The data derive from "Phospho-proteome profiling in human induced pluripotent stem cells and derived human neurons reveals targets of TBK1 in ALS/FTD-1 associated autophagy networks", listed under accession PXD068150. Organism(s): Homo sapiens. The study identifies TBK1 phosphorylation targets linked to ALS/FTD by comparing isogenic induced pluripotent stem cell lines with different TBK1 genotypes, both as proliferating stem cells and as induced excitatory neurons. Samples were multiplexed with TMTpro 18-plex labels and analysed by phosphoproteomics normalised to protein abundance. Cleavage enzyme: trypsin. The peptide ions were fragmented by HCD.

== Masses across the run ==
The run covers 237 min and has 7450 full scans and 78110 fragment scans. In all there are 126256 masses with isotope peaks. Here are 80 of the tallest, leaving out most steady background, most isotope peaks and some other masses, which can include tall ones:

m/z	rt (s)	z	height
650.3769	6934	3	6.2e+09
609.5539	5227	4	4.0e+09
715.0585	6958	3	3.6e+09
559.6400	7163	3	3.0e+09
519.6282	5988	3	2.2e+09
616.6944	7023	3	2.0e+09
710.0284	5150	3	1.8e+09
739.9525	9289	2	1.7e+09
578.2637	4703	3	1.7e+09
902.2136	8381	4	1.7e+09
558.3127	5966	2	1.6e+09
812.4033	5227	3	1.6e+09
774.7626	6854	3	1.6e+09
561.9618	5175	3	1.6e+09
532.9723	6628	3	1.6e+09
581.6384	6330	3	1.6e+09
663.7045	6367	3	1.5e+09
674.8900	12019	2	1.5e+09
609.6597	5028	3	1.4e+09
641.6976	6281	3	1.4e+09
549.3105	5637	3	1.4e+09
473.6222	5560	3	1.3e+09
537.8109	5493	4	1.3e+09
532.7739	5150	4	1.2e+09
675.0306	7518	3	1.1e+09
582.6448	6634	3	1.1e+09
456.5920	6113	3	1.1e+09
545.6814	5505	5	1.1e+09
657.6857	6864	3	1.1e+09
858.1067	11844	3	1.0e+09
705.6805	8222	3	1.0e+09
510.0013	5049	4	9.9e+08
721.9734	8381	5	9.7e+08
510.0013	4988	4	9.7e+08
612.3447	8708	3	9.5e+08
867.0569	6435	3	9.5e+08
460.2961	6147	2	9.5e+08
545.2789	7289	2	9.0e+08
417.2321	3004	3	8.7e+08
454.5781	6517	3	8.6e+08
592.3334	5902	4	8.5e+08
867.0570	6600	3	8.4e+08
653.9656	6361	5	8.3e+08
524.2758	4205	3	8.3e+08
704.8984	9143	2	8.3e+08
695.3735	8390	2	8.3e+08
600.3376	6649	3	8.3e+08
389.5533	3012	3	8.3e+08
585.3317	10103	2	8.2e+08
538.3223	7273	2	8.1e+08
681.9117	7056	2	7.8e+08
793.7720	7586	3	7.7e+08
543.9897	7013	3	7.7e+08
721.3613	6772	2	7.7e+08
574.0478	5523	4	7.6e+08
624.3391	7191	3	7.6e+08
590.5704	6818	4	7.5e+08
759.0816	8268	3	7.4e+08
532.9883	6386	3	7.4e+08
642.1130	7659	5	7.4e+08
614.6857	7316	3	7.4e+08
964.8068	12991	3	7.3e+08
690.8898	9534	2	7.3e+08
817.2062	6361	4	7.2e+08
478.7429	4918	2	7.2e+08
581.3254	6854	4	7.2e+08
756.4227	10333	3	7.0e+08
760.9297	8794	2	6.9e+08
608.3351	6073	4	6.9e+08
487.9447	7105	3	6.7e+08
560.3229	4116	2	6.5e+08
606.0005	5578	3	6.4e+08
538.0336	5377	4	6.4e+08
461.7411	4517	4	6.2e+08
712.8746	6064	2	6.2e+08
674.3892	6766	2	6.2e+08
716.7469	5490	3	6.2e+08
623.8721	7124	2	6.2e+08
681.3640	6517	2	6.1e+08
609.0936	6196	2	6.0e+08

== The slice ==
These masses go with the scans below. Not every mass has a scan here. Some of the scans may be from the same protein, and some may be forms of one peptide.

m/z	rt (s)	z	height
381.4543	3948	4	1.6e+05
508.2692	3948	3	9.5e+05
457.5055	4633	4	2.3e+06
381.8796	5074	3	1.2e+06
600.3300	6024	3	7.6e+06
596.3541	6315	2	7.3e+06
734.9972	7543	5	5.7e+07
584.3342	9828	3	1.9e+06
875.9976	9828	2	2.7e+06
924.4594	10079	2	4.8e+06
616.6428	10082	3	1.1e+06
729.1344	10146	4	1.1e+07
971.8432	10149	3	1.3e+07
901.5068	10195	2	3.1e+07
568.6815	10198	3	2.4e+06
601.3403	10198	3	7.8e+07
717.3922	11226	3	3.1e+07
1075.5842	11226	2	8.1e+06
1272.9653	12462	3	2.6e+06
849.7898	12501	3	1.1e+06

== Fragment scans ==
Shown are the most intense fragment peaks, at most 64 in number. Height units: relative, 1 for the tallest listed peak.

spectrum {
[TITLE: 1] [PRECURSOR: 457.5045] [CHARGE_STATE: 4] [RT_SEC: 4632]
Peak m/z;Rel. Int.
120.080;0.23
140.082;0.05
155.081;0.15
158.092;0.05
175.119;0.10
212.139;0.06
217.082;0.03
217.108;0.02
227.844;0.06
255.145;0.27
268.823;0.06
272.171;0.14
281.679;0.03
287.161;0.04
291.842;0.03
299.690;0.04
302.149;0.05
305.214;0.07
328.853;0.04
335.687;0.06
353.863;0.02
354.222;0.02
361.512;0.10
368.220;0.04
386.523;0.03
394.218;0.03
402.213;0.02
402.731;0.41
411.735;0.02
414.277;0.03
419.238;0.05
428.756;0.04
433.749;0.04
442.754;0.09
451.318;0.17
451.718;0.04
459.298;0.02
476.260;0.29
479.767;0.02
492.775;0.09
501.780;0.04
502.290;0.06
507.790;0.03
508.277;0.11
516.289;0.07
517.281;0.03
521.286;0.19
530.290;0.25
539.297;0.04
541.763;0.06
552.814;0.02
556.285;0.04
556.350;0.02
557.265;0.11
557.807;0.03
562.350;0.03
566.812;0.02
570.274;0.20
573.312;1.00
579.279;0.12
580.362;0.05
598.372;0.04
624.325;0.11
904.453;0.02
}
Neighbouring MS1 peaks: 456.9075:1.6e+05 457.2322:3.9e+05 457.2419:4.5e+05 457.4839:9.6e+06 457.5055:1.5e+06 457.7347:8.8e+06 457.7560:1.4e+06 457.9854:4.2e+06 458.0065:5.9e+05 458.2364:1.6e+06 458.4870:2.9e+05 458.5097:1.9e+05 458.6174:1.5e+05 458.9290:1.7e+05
Putative peptide: (tmtpro)-RHQGTFTDEK(tmtpro) (98%)
From: SWI/SNF complex subunit SMARCC1 (SMARCC1, Q92922)
Fragment ions:
ion	m/z
imm(F)	120.080
y2-18^2	281.679
b2^2	299.690
intact tag	305.214
b5-18^2	433.749
b5^2	442.754
y1	451.318
b6^2	516.289
b7-18^2	557.807
y2-18	562.350
b7^2	566.812
y2	580.362
b2	598.372
b8^2	624.325

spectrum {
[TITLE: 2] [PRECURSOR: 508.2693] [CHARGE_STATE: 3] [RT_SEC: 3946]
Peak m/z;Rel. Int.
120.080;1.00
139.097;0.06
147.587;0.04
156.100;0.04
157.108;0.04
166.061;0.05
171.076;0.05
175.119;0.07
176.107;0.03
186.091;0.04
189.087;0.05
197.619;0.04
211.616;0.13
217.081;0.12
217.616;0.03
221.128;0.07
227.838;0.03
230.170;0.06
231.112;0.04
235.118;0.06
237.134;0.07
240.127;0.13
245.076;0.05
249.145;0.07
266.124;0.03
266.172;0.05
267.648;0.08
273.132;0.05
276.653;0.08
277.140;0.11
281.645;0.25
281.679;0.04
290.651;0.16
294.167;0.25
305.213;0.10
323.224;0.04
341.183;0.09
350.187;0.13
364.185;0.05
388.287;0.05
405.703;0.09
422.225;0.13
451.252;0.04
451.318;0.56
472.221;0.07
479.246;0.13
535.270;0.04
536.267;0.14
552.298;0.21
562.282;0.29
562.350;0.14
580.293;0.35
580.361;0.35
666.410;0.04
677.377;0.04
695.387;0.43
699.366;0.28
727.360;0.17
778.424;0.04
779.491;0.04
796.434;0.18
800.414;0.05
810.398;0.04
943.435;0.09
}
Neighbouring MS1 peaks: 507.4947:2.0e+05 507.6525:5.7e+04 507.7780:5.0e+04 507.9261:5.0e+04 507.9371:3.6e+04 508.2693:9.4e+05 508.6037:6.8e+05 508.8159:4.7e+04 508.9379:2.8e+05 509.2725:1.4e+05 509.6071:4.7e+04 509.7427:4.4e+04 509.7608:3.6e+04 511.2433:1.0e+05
Compared with scan 1, the neutral mass is about 304.20 Da lighter. Shared peaks include that scan's y1 and y2. Shifted by that mass, divided by the ion's charge: that scan's b2 to 294.167, b2^2 to 147.587, b5^2 to 290.651, b6^2 to 364.185, b8^2 to 472.221.
Putative peptide: RHQGTFTDEK(tmtpro) (99%)
From: SWI/SNF complex subunit SMARCC1 (SMARCC1, Q92922)
Fragment ions:
ion	m/z
imm(F)	120.080
b2^2	147.587
internal TD-28	189.087
b3^2	211.616
internal TD	217.081
b4^2	240.127
internal DE	245.076
internal HQ	266.124
a2	266.172
b2-17	277.140
b5-18^2	281.645
y2-18^2	281.679
b5^2	290.651
b2	294.167
intact tag	305.213
b6^2	364.185
b7-18^2	405.703
b3	422.225
a4	451.252
y1	451.318
b8^2	472.221
b4	479.246
a5	552.298
b5-18	562.282
y2-18	562.350
b5	580.293
y2	580.361
y3-18	677.377
y3	695.387
a6	699.366
b6	727.360
y4-18	778.424
y4	796.434
b7-18	810.398
b8	943.435

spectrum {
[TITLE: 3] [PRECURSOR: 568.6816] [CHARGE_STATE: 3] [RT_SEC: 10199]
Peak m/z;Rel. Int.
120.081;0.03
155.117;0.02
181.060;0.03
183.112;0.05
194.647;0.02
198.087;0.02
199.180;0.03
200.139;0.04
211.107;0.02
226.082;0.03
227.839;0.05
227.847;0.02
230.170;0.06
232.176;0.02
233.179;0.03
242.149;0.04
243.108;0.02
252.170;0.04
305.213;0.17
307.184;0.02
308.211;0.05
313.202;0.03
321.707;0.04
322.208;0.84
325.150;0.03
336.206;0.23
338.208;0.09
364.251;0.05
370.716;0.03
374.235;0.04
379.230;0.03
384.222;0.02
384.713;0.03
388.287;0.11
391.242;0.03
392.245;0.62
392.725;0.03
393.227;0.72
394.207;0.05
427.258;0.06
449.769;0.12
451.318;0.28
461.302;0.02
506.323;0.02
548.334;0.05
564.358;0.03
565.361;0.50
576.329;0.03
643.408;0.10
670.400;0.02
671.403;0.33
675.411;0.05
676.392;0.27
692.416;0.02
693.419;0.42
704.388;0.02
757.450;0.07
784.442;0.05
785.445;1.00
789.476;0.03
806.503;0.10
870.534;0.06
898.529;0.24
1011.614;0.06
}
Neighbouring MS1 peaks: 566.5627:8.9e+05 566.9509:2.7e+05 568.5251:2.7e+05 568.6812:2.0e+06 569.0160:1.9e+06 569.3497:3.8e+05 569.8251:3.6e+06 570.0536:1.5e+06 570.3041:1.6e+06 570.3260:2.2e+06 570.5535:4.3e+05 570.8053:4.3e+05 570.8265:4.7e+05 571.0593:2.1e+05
Putative peptide: (tmtpro)-SPS(-h2o)LNLLQNK(tmtpro) (60%); none of these (40%)
From: Receptor-interacting serine/threonine-protein kinase 2 (RIPK2, O43353), if the peptide is right
Fragment ions:
ion	m/z
internal S(-h2o)L-28	155.117
internal S(-h2o)L	183.112
internal LQ	242.149
internal QN	243.108
intact tag	305.213
a1	364.251
b1	392.245
internal PS(-h2o)LN	394.207
y1	451.318
a2	461.302
y2-17	548.334
y2	565.361
a4	643.408
b4	671.403
y3-18	675.411
y3-17	676.392
y3	693.419
a5	757.450
b5	785.445
y4-17	789.476
y4	806.503
a6	870.534
b6	898.529
b7	1011.614

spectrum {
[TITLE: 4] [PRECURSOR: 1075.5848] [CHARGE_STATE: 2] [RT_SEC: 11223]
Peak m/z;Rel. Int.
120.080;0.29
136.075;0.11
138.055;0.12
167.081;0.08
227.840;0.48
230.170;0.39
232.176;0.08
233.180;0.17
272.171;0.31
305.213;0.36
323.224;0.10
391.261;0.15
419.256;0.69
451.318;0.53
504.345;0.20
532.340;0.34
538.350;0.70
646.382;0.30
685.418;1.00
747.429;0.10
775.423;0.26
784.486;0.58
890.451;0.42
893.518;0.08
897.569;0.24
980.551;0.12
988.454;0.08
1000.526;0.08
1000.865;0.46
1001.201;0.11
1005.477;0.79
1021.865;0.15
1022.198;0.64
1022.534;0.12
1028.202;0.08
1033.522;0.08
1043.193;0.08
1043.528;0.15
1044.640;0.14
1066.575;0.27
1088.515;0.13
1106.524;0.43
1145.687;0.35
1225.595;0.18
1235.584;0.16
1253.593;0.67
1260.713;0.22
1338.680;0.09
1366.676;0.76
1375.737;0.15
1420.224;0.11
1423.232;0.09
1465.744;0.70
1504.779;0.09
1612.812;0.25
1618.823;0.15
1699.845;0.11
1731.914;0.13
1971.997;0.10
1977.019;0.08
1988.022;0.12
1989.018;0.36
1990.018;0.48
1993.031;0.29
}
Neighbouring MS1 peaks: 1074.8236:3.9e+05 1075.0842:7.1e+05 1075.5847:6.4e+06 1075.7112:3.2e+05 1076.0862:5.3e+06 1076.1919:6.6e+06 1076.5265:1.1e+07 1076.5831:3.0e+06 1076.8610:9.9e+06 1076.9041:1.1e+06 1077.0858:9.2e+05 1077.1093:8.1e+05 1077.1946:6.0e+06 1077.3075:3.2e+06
Putative peptide: (tmtpro)-NLNEDDTFLVFSK(tmtpro) (99%)
From: Neurolysin, mitochondrial (NLN, Q9BYT8)
Fragment ions:
ion	m/z
imm(F)	120.080
intact tag	305.213
a1	391.261
b1	419.256
y1	451.318
a2	504.345
b2	532.340
y2	538.350
b3	646.382
y3	685.418
a4	747.429
b4	775.423
y4	784.486
b5	890.451
y5	897.569
b6-17	988.454
b6	1005.477
y6	1044.640
prec-18^2	1066.575
b7-18	1088.515
b7	1106.524
y7	1145.687
a8	1225.595
b8-18	1235.584
b8	1253.593
y8	1260.713
a9	1338.680
b9	1366.676
y9	1375.737
b10	1465.744
y10	1504.779
b11	1612.812
y11	1618.823
b12	1699.845
y12	1731.914

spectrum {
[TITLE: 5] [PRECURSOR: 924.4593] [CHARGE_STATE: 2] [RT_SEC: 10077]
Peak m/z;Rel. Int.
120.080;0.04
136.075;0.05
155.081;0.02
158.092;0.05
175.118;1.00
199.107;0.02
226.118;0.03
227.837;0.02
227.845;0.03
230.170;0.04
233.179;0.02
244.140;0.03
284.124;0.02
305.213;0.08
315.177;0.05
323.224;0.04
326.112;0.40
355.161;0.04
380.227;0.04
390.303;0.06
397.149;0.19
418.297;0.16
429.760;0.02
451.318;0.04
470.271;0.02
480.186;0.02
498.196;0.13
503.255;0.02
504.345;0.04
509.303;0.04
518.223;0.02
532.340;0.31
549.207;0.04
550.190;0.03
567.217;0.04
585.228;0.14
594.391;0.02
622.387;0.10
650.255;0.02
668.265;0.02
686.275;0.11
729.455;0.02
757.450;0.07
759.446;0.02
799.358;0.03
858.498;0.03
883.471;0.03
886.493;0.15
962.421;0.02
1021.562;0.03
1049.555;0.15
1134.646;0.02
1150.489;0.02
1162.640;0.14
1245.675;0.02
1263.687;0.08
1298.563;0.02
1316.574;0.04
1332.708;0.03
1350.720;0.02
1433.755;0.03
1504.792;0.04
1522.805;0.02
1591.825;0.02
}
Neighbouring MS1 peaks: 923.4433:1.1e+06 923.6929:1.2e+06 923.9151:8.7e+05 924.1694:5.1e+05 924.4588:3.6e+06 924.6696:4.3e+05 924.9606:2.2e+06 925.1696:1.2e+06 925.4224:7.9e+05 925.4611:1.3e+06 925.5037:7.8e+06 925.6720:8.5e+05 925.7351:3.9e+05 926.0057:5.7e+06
Putative peptide: (tmtpro)-LNPQEYLTSTAC(triox)R (90%)
From: SWI/SNF complex subunit SMARCC1 (SMARCC1, Q92922) (or a close relative)
Fragment ions:
ion	m/z
imm(Y)	136.075
y1-17	158.092
y1	175.118
internal PQ	226.118
intact tag	305.213
y2	326.112
internal PQE	355.161
a1	390.303
y3	397.149
b1	418.297
y4-18	480.186
y4	498.196
a2	504.345
internal PQEY	518.223
b2	532.340
y5-18	567.217
y5	585.228
y6-18	668.265
y6	686.275
a4	729.455
b4	757.450
y7	799.358
a5	858.498
b5	886.493
y8	962.421
a6	1021.562
b6	1049.555
a7	1134.646
b7	1162.640
b8-18	1245.675
b8	1263.687
y11-18	1298.563
y11	1316.574
b9-18	1332.708
b9	1350.720
b10-18	1433.755
b11-18	1504.792
b11	1522.805

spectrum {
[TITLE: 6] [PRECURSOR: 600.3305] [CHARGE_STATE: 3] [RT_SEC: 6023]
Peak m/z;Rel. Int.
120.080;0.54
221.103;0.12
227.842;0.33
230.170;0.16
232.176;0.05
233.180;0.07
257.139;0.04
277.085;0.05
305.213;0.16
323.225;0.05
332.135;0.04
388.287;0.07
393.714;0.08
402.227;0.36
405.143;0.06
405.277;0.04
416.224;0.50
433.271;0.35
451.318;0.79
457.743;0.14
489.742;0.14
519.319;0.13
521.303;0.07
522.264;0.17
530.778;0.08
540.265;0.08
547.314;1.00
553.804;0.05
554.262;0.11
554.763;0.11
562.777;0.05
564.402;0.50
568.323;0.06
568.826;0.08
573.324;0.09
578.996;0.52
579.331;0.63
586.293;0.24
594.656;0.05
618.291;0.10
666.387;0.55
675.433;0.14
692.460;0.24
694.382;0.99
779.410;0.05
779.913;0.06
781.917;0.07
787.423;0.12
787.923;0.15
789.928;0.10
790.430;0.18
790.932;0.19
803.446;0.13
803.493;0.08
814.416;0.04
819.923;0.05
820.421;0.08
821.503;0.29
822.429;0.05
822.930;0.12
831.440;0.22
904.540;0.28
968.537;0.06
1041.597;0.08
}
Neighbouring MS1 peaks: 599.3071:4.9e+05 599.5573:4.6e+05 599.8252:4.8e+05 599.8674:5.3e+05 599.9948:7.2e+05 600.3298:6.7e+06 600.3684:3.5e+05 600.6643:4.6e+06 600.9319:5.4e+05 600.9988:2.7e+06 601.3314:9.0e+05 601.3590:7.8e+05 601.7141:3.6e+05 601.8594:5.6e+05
Putative peptide: (tmtpro)-QNFHM(ox)EQLK(tmtpro) (99%)
From: SWI/SNF complex subunit SMARCC1 (SMARCC1, Q92922)
Fragment ions:
ion	m/z
imm(F)	120.080
internal M(ox)E	277.085
intact tag	305.213
internal M(ox)EQ	405.143
a1	405.277
b4^2	416.224
b1	433.271
y1	451.318
b5^2	489.742
a2	519.319
b2	547.314
b6^2	554.262
b6^2+i	554.763
y2	564.402
prec-64^3	578.996
prec-64^3+i	579.331
prec-17^3	594.656
b7^2	618.291
a3	666.387
y3-17	675.433
y3	692.460
b3	694.382
a4	803.446
y4-18	803.493
b4-17	814.416
y4	821.503
b4	831.440
y5-64	904.540
y5	968.537
y6-64	1041.597

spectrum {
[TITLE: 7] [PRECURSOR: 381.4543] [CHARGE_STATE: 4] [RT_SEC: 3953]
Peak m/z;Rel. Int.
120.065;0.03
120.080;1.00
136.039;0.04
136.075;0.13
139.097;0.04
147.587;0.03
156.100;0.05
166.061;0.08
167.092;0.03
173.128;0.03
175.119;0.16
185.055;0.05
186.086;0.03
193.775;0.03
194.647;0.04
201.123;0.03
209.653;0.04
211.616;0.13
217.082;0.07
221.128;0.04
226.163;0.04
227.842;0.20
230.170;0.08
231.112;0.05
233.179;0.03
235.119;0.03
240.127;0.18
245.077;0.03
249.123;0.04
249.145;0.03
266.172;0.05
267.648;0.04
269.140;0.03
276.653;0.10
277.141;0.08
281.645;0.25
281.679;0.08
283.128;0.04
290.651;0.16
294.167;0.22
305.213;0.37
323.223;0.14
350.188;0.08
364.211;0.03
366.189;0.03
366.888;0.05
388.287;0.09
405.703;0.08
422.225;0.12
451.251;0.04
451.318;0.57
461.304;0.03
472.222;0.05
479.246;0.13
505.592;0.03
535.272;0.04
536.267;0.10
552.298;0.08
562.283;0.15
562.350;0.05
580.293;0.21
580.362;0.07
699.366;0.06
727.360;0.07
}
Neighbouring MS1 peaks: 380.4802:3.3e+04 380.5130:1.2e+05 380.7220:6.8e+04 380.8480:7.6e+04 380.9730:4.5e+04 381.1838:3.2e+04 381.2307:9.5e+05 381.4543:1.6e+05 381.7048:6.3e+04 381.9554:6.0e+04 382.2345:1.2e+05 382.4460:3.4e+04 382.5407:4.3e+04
Same neutral mass as scan 2, at another charge and at about the same time. Recurring here: that scan's b4, b4^2, b5, b5^2, b6, b8^2, y1 and y2.
Putative peptide: RHQGTFTDEK(tmtpro) (99%)
From: SWI/SNF complex subunit SMARCC1 (SMARCC1, Q92922)
Fragment ions:
ion	m/z
imm(F)	120.080
b2^2	147.587
internal QG	186.086
b3^2	211.616
internal TD	217.082
internal TF-28	221.128
y1^2	226.163
internal TF-18	231.112
b4^2	240.127
internal DE	245.077
internal TF	249.123
a2	266.172
b2-17	277.141
b5-18^2	281.645
y2-18^2	281.679
b5^2	290.651
b2	294.167
intact tag	305.213
b7-18^2	405.703
b3	422.225
a4	451.251
y1	451.318
b8^2	472.222
b4	479.246
a5	552.298
b5-18	562.283
y2-18	562.350
b5	580.293
y2	580.362
a6	699.366
b6	727.360

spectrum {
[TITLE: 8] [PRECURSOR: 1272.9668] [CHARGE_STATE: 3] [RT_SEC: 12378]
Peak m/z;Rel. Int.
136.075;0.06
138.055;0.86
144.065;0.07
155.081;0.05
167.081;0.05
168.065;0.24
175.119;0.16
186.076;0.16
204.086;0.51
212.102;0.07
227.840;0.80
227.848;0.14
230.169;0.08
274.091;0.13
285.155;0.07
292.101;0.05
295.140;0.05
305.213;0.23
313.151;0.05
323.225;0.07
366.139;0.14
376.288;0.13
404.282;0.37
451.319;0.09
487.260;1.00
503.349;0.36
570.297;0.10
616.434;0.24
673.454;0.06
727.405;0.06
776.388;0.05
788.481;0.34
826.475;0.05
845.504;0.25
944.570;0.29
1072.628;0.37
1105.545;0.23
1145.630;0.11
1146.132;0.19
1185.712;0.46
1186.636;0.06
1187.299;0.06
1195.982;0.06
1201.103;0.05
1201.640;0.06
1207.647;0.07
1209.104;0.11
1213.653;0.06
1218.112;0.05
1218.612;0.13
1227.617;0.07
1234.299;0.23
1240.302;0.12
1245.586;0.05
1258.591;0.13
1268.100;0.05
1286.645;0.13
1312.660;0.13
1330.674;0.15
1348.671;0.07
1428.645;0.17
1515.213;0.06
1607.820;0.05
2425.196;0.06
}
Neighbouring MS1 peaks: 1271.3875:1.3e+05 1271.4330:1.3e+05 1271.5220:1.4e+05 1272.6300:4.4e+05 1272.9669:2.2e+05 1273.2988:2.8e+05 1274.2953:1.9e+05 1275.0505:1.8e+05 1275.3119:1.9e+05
Putative peptide: no reliable match

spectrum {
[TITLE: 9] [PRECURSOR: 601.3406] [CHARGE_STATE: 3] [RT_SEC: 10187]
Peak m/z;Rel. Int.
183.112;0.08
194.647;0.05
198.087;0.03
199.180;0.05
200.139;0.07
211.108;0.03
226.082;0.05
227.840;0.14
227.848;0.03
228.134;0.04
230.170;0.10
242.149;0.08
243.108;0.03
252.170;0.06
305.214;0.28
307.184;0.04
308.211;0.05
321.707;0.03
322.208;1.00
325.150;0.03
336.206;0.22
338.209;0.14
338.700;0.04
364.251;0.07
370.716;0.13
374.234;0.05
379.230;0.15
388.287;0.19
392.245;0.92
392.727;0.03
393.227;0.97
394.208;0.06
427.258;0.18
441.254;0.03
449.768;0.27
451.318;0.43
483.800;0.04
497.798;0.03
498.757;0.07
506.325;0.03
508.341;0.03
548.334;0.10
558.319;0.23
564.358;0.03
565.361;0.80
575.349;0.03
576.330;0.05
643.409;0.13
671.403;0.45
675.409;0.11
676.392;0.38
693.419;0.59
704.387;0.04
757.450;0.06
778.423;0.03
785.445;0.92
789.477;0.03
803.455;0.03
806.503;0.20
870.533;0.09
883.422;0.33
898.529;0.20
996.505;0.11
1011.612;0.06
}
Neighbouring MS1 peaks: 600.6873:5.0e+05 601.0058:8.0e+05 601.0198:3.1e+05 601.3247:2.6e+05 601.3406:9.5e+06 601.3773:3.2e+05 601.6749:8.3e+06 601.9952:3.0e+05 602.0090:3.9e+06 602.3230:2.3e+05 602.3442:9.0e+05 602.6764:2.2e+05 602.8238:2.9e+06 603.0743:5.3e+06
Putative peptide: (tmtpro)-SPS(ph)LNLLQNK(tmtpro) (95%); (tmtpro)-S(ph)PSLNLLQNK(tmtpro) (5%)
From: Receptor-interacting serine/threonine-protein kinase 2 (RIPK2, O43353)
Fragment ions, assuming the first:
ion	m/z
internal LN-28	200.139
internal LN	228.134
internal LQ	242.149
internal QN	243.108
intact tag	305.214
y3-17^2	338.700
a1	364.251
b1	392.245
y1	451.318
y2-17	548.334
b3-98	558.319
y2	565.361
b4-98	671.403
y3-18	675.409
y3-17	676.392
y3	693.419
b5-98	785.445
y4-17	789.477
y4	806.503
b5	883.422
b6-98	898.529
b6	996.505
b7-98	1011.612

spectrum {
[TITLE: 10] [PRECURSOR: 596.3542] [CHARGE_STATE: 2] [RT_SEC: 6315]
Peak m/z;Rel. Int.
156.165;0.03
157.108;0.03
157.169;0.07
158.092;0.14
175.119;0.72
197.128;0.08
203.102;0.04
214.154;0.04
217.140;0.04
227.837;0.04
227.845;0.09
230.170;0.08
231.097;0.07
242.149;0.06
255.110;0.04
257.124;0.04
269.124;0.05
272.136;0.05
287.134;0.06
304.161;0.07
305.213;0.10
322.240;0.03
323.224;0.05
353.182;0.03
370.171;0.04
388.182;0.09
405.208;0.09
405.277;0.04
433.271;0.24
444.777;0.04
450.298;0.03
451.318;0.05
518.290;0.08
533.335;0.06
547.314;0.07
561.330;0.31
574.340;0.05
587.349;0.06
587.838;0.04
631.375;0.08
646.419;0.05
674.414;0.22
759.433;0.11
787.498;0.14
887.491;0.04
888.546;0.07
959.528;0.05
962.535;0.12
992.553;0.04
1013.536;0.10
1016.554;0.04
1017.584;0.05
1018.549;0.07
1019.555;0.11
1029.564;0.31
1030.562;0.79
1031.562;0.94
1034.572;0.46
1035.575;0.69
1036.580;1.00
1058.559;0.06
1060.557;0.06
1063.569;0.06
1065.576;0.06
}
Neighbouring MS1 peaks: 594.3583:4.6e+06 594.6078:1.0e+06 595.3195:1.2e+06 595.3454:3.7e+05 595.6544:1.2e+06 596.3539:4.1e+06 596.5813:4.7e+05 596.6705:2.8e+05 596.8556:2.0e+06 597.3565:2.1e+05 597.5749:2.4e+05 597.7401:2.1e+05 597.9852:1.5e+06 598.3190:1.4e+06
Putative peptide: (tmtpro)-QQLLTER (99%)
From: SWI/SNF complex subunit SMARCC1 (SMARCC1, Q92922)
Fragment ions:
ion	m/z
y1-18	157.108
y1-17	158.092
y1	175.119
y2-17	287.134
y2	304.161
intact tag	305.213
y3-17	388.182
y3	405.208
a1	405.277
b1	433.271
y4	518.290
a2	533.335
b2	561.330
prec-18^2	587.349
prec-17^2	587.838
y5	631.375
a3	646.419
b3	674.414
y6	759.433
b4	787.498
b5	888.546
b6	1017.584

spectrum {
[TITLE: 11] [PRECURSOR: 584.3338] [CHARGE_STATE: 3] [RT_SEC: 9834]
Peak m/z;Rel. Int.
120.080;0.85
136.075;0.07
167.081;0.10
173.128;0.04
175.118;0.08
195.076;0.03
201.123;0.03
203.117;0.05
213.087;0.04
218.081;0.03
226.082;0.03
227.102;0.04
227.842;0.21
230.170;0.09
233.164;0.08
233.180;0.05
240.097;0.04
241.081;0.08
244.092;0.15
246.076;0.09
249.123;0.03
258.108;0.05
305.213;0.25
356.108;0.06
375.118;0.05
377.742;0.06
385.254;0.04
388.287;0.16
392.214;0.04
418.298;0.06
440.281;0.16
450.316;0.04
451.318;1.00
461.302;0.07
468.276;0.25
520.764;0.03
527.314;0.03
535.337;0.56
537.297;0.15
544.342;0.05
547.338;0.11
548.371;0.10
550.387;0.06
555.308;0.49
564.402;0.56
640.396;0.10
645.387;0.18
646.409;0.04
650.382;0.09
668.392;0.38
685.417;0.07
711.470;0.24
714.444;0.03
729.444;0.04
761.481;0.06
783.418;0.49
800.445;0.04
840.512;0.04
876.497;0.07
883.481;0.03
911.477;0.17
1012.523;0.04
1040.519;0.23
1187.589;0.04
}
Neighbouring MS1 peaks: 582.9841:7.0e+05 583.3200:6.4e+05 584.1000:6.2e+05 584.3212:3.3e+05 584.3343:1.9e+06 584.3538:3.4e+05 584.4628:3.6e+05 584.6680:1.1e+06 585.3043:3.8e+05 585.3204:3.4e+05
Putative peptide: (tmtpro)-YSIDQEFLK(tmtpro) (99%)
From: Neurolysin, mitochondrial (NLN, Q9BYT8)
Fragment ions:
ion	m/z
imm(F)	120.080
imm(Y)	136.075
internal SI-28	173.128
internal SI	201.123
internal QE-18	240.097
internal DQ	244.092
internal QE	258.108
intact tag	305.213
a1	440.281
y1	451.318
b1	468.276
a2	527.314
b2-18	537.297
b2	555.308
y2	564.402
a3	640.396
b3-18	650.382
b3	668.392
y3	711.470
b4	783.418
y4	840.512
a5	883.481
b5	911.477
a6	1012.523
b6	1040.519
b7	1187.589

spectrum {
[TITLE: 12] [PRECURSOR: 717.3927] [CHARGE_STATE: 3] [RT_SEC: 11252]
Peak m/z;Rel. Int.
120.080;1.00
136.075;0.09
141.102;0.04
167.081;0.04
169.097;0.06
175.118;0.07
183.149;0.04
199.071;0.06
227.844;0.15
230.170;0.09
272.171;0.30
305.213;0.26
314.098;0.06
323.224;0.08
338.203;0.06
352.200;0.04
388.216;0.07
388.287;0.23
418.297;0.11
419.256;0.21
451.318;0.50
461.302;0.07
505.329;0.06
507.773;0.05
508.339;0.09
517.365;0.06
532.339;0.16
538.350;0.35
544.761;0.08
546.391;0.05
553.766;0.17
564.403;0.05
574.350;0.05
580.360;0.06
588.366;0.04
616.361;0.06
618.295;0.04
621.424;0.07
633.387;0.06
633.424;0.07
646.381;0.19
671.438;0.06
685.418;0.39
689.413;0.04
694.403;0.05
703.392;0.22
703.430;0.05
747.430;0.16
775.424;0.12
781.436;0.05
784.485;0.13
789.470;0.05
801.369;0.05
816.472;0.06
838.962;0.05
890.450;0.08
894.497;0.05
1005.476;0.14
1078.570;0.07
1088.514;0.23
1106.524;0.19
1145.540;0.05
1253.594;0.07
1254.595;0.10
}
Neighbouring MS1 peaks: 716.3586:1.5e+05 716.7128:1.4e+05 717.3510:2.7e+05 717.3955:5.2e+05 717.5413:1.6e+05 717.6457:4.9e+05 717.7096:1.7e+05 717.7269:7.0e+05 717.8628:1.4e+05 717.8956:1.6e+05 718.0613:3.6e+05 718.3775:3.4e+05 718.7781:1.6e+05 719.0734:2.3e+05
The same neutral mass as scan 4, in a different charge state and at about the same time. The peaks in common include that scan's b5, b6, b7, b8, y1, y2, y3 and y4.
Putative peptide: (tmtpro)-NLNEDDTFLVFSK(tmtpro) (99%)
From: Neurolysin, mitochondrial (NLN, Q9BYT8)
Fragment ions:
ion	m/z
imm(F)	120.080
intact tag	305.213
b1	419.256
y1	451.318
b2	532.339
y2	538.350
b3	646.381
y3	685.418
a4	747.430
b4	775.424
y4	784.485
b5	890.450
b6	1005.476
b7-18	1088.514
b7	1106.524
b8	1253.594
b8+i	1254.595

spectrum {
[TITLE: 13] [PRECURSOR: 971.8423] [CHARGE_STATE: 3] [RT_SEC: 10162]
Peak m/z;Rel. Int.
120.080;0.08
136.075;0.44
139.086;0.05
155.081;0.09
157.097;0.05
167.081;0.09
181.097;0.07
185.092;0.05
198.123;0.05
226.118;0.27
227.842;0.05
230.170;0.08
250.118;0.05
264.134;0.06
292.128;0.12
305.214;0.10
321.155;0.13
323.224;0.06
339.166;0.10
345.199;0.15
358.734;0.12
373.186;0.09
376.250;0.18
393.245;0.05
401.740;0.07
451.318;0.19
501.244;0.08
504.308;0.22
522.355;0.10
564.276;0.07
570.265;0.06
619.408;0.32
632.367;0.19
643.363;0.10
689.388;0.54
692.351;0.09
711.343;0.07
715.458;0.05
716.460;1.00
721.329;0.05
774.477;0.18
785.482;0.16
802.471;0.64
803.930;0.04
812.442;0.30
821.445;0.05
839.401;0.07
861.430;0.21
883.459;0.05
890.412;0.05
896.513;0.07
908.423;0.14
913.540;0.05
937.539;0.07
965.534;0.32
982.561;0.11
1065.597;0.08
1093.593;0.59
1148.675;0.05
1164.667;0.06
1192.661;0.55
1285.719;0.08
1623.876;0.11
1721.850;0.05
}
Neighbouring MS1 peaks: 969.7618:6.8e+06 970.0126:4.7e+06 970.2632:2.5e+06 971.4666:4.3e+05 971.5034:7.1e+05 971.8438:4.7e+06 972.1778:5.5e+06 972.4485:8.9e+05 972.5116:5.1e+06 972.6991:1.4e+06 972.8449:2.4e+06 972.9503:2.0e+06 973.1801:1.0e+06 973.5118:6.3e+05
Putative peptide: (tmtpro)-AQQGLYQVPGPSPQFQS(ph)PPAK(tmtpro) (99%)
From: Breast cancer anti-estrogen resistance protein 1 (BCAR1, P56945)
Fragment ions:
ion	m/z
imm(F)	120.080
imm(Y)	136.075
internal PG	155.081
internal PS-28	157.097
internal PS-18	167.081
internal PS	185.092
internal PQ-28	198.123
internal PQ	226.118
internal YQ-28	264.134
internal YQ	292.128
intact tag	305.214
internal PGPS	339.166
y4^2	358.734
internal PQF	373.186
b1	376.250
y5-98^2	393.245
y1	451.318
internal PQFQ	501.244
b2	504.308
y2	522.355
internal PGPSPQ	564.276
y3	619.408
b3	632.367
y9-98^2	643.363
b4	689.388
y9^2	692.351
y4	716.460
a5	774.477
y5-98	785.482
b5	802.471
y13-98^2	812.442
y13^2	861.430
y5	883.459
y6-98	913.540
a6	937.539
b6	965.534
a7	1065.597
b7	1093.593
a8	1164.667
b8	1192.661
y9-98	1285.719
y13-98	1623.876
y13	1721.850

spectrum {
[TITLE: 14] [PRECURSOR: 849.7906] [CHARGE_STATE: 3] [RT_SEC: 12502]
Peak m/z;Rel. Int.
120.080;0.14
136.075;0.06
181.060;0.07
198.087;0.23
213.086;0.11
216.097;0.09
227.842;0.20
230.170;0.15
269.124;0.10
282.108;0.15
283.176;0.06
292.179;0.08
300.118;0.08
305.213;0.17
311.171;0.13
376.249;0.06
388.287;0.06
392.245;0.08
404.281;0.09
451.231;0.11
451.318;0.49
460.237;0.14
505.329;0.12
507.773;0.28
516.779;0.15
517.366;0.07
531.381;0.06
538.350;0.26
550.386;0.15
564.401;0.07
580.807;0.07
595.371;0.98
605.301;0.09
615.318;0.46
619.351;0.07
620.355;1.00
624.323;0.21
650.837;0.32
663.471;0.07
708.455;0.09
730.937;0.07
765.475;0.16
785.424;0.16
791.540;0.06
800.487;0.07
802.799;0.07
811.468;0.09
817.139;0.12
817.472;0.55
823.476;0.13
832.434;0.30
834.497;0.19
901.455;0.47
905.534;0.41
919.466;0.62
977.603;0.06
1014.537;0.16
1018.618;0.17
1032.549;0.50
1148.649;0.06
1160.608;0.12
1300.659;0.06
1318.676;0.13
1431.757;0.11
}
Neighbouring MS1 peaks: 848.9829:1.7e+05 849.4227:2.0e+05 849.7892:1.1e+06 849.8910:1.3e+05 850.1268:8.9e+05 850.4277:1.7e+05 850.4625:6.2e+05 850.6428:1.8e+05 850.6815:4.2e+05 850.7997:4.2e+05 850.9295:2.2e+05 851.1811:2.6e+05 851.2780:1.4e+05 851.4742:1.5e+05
Putative peptide: (tmtpro)-SIDPDSIQSALLAS(ph)GLGSK(tmtpro) (99%)
From: Protein strawberry notch homolog 1 (SBNO1, A3KN83)
Fragment ions:
ion	m/z
internal QS-18	198.087
internal DP	213.086
internal QS	216.097
internal PDS-18	282.108
internal PDS	300.118
intact tag	305.213
b1	392.245
y1	451.318
b2	505.329
y2	538.350
y3	595.371
b3	620.355
y4	708.455
y5	765.475
b5	832.434
y6-98	834.497
b6-18	901.455
y7-98	905.534
b6	919.466
b7-18	1014.537
y8-98	1018.618
b7	1032.549
b8	1160.608
b10-18	1300.659
b10	1318.676
b11	1431.757

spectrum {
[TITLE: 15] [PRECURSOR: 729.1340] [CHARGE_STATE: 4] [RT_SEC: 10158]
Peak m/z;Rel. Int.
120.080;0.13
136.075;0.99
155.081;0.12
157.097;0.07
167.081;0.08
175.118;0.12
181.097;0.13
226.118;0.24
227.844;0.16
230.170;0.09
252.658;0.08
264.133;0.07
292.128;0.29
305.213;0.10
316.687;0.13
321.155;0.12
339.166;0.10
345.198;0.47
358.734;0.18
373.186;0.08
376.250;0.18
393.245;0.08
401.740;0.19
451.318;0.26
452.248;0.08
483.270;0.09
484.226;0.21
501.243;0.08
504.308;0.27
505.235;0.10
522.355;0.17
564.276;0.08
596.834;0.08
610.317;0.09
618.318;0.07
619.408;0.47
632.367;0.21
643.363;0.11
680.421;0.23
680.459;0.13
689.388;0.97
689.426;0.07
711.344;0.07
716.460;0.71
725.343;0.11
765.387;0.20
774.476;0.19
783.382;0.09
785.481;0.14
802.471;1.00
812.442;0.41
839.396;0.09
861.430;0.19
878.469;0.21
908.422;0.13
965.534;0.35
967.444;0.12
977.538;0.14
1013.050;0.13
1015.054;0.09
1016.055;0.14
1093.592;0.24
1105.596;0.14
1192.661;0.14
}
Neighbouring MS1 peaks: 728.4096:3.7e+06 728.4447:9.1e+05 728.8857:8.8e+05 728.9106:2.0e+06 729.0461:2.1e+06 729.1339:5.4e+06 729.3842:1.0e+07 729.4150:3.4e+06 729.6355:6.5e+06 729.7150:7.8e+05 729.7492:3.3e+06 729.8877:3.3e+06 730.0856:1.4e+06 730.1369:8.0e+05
The same neutral mass as scan 13, in a different charge state and at about the same time. Recurring here: scan 13's b7, b8, y1, y2, y3, y4, y4^2 and y13^2.
Putative peptide: (tmtpro)-AQQGLYQVPGPSPQFQS(ph)PPAK(tmtpro) (99%)
From: Breast cancer anti-estrogen resistance protein 1 (BCAR1, P56945)
Fragment ions:
ion	m/z
imm(F)	120.080
imm(Y)	136.075
internal PG	155.081
internal PQ	226.118
internal YQ-28	264.133
internal YQ	292.128
intact tag	305.213
internal PGPS	339.166
y4^2	358.734
internal PQF	373.186
b1	376.250
y5-98^2	393.245
y1	451.318
internal PQFQ	501.243
b2	504.308
y2	522.355
internal PGPSPQ	564.276
y3	619.408
b3	632.367
y9-98^2	643.363
b4	689.388
y4	716.460
a5	774.476
y5-98	785.481
b5	802.471
y13-98^2	812.442
y13^2	861.430
b6	965.534
b7	1093.592
b8	1192.661

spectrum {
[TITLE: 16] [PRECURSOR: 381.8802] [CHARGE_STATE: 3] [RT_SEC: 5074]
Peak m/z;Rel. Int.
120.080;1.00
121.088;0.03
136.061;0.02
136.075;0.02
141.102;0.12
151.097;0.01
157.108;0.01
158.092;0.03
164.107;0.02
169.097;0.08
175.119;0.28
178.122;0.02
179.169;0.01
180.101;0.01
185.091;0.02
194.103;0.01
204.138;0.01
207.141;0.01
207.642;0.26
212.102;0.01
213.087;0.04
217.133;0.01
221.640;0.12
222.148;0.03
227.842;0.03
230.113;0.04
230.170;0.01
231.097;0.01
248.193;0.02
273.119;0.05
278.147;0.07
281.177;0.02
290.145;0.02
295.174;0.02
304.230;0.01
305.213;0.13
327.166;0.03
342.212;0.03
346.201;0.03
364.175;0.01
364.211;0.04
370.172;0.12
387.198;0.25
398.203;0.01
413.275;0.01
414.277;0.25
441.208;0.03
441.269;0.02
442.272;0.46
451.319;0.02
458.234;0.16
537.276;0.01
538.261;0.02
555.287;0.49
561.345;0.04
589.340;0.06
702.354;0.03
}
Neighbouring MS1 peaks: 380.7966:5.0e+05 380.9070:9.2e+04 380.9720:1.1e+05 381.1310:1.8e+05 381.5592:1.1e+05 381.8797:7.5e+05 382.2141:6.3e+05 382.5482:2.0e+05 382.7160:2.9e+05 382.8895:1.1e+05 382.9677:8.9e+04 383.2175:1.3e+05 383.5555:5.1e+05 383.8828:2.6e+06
Putative peptide: (tmtpro)-HFPAPDR (99%)
From: Protein strawberry notch homolog 1 (SBNO1, A3KN83)
Fragment ions:
ion	m/z
imm(F)	120.080
internal PA-28	141.102
y1-18	157.108
y1-17	158.092
internal PA	169.097
y1	175.119
internal PD-28	185.091
y3^2	194.103
internal PD	213.087
b1^2	221.640
y2-17	273.119
y5^2	278.147
y2	290.145
b2^2	295.174
intact tag	305.213
y3-17	370.172
y3	387.198
a1	414.277
y4-17	441.208
b1	442.272
y4	458.234
y5-18	537.276
y5-17	538.261
y5	555.287
a2	561.345
b2	589.340
y6	702.354

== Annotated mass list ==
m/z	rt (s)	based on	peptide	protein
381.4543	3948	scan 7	RHQGTFTDEK(tmtpro)	SMARCC1
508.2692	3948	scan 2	RHQGTFTDEK(tmtpro)	SMARCC1
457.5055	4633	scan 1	(tmtpro)-RHQGTFTDEK(tmtpro)	SMARCC1
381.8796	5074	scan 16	(tmtpro)-HFPAPDR	SBNO1
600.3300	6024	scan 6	(tmtpro)-QNFHM(ox)EQLK(tmtpro)	SMARCC1
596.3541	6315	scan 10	(tmtpro)-QQLLTER	SMARCC1
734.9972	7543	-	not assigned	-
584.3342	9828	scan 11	(tmtpro)-YSIDQEFLK(tmtpro)	NLN
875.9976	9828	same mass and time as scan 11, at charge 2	(tmtpro)-YSIDQEFLK(tmtpro)	NLN
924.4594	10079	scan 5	(tmtpro)-LNPQEYLTSTAC(triox)R	SMARCC1 (or a close relative)
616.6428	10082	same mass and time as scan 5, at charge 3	(tmtpro)-LNPQEYLTSTAC(triox)R	SMARCC1 (or a close relative)
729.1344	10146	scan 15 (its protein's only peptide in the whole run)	(tmtpro)-AQQGLYQVPGPSPQFQS(ph)PPAK(tmtpro)	BCAR1 (rests on one peptide)
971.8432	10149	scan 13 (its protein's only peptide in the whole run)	(tmtpro)-AQQGLYQVPGPSPQFQS(ph)PPAK(tmtpro)	BCAR1 (rests on one peptide)
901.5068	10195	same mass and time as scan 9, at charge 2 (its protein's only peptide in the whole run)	(tmtpro)-SPS(ph)LNLLQNK(tmtpro) (site uncertain)	RIPK2 (rests on one peptide)
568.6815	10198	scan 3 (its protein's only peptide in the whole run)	(tmtpro)-SPS(-h2o)LNLLQNK(tmtpro) (uncertain)	RIPK2, if the peptide is right (rests on one peptide)
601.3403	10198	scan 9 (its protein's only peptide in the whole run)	(tmtpro)-SPS(ph)LNLLQNK(tmtpro) (site uncertain)	RIPK2 (rests on one peptide)
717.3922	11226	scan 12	(tmtpro)-NLNEDDTFLVFSK(tmtpro)	NLN
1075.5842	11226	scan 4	(tmtpro)-NLNEDDTFLVFSK(tmtpro)	NLN
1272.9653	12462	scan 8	not assigned	-
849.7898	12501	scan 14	(tmtpro)-SIDPDSIQSALLAS(ph)GLGSK(tmtpro)	SBNO1

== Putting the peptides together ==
- Scans 1, 2, 5, 6, 7 and 10: 4 peptides of SWI/SNF complex subunit SMARCC1 (SMARCC1, Q92922). These scans cover residues 190-199, 500-512 and 933-948 of its 1105 residues. 1 of the peptides could also come from a close relative.
- Scans 4, 11 and 12: 2 peptides of Neurolysin, mitochondrial (NLN, Q9BYT8). These scans cover residues 205-217 and 373-381 of its 704 residues.
- Scans 14 and 16: 2 peptides of Protein strawberry notch homolog 1 (SBNO1, A3KN83). These scans cover residues 668-674 and 794-812 of its 1393 residues.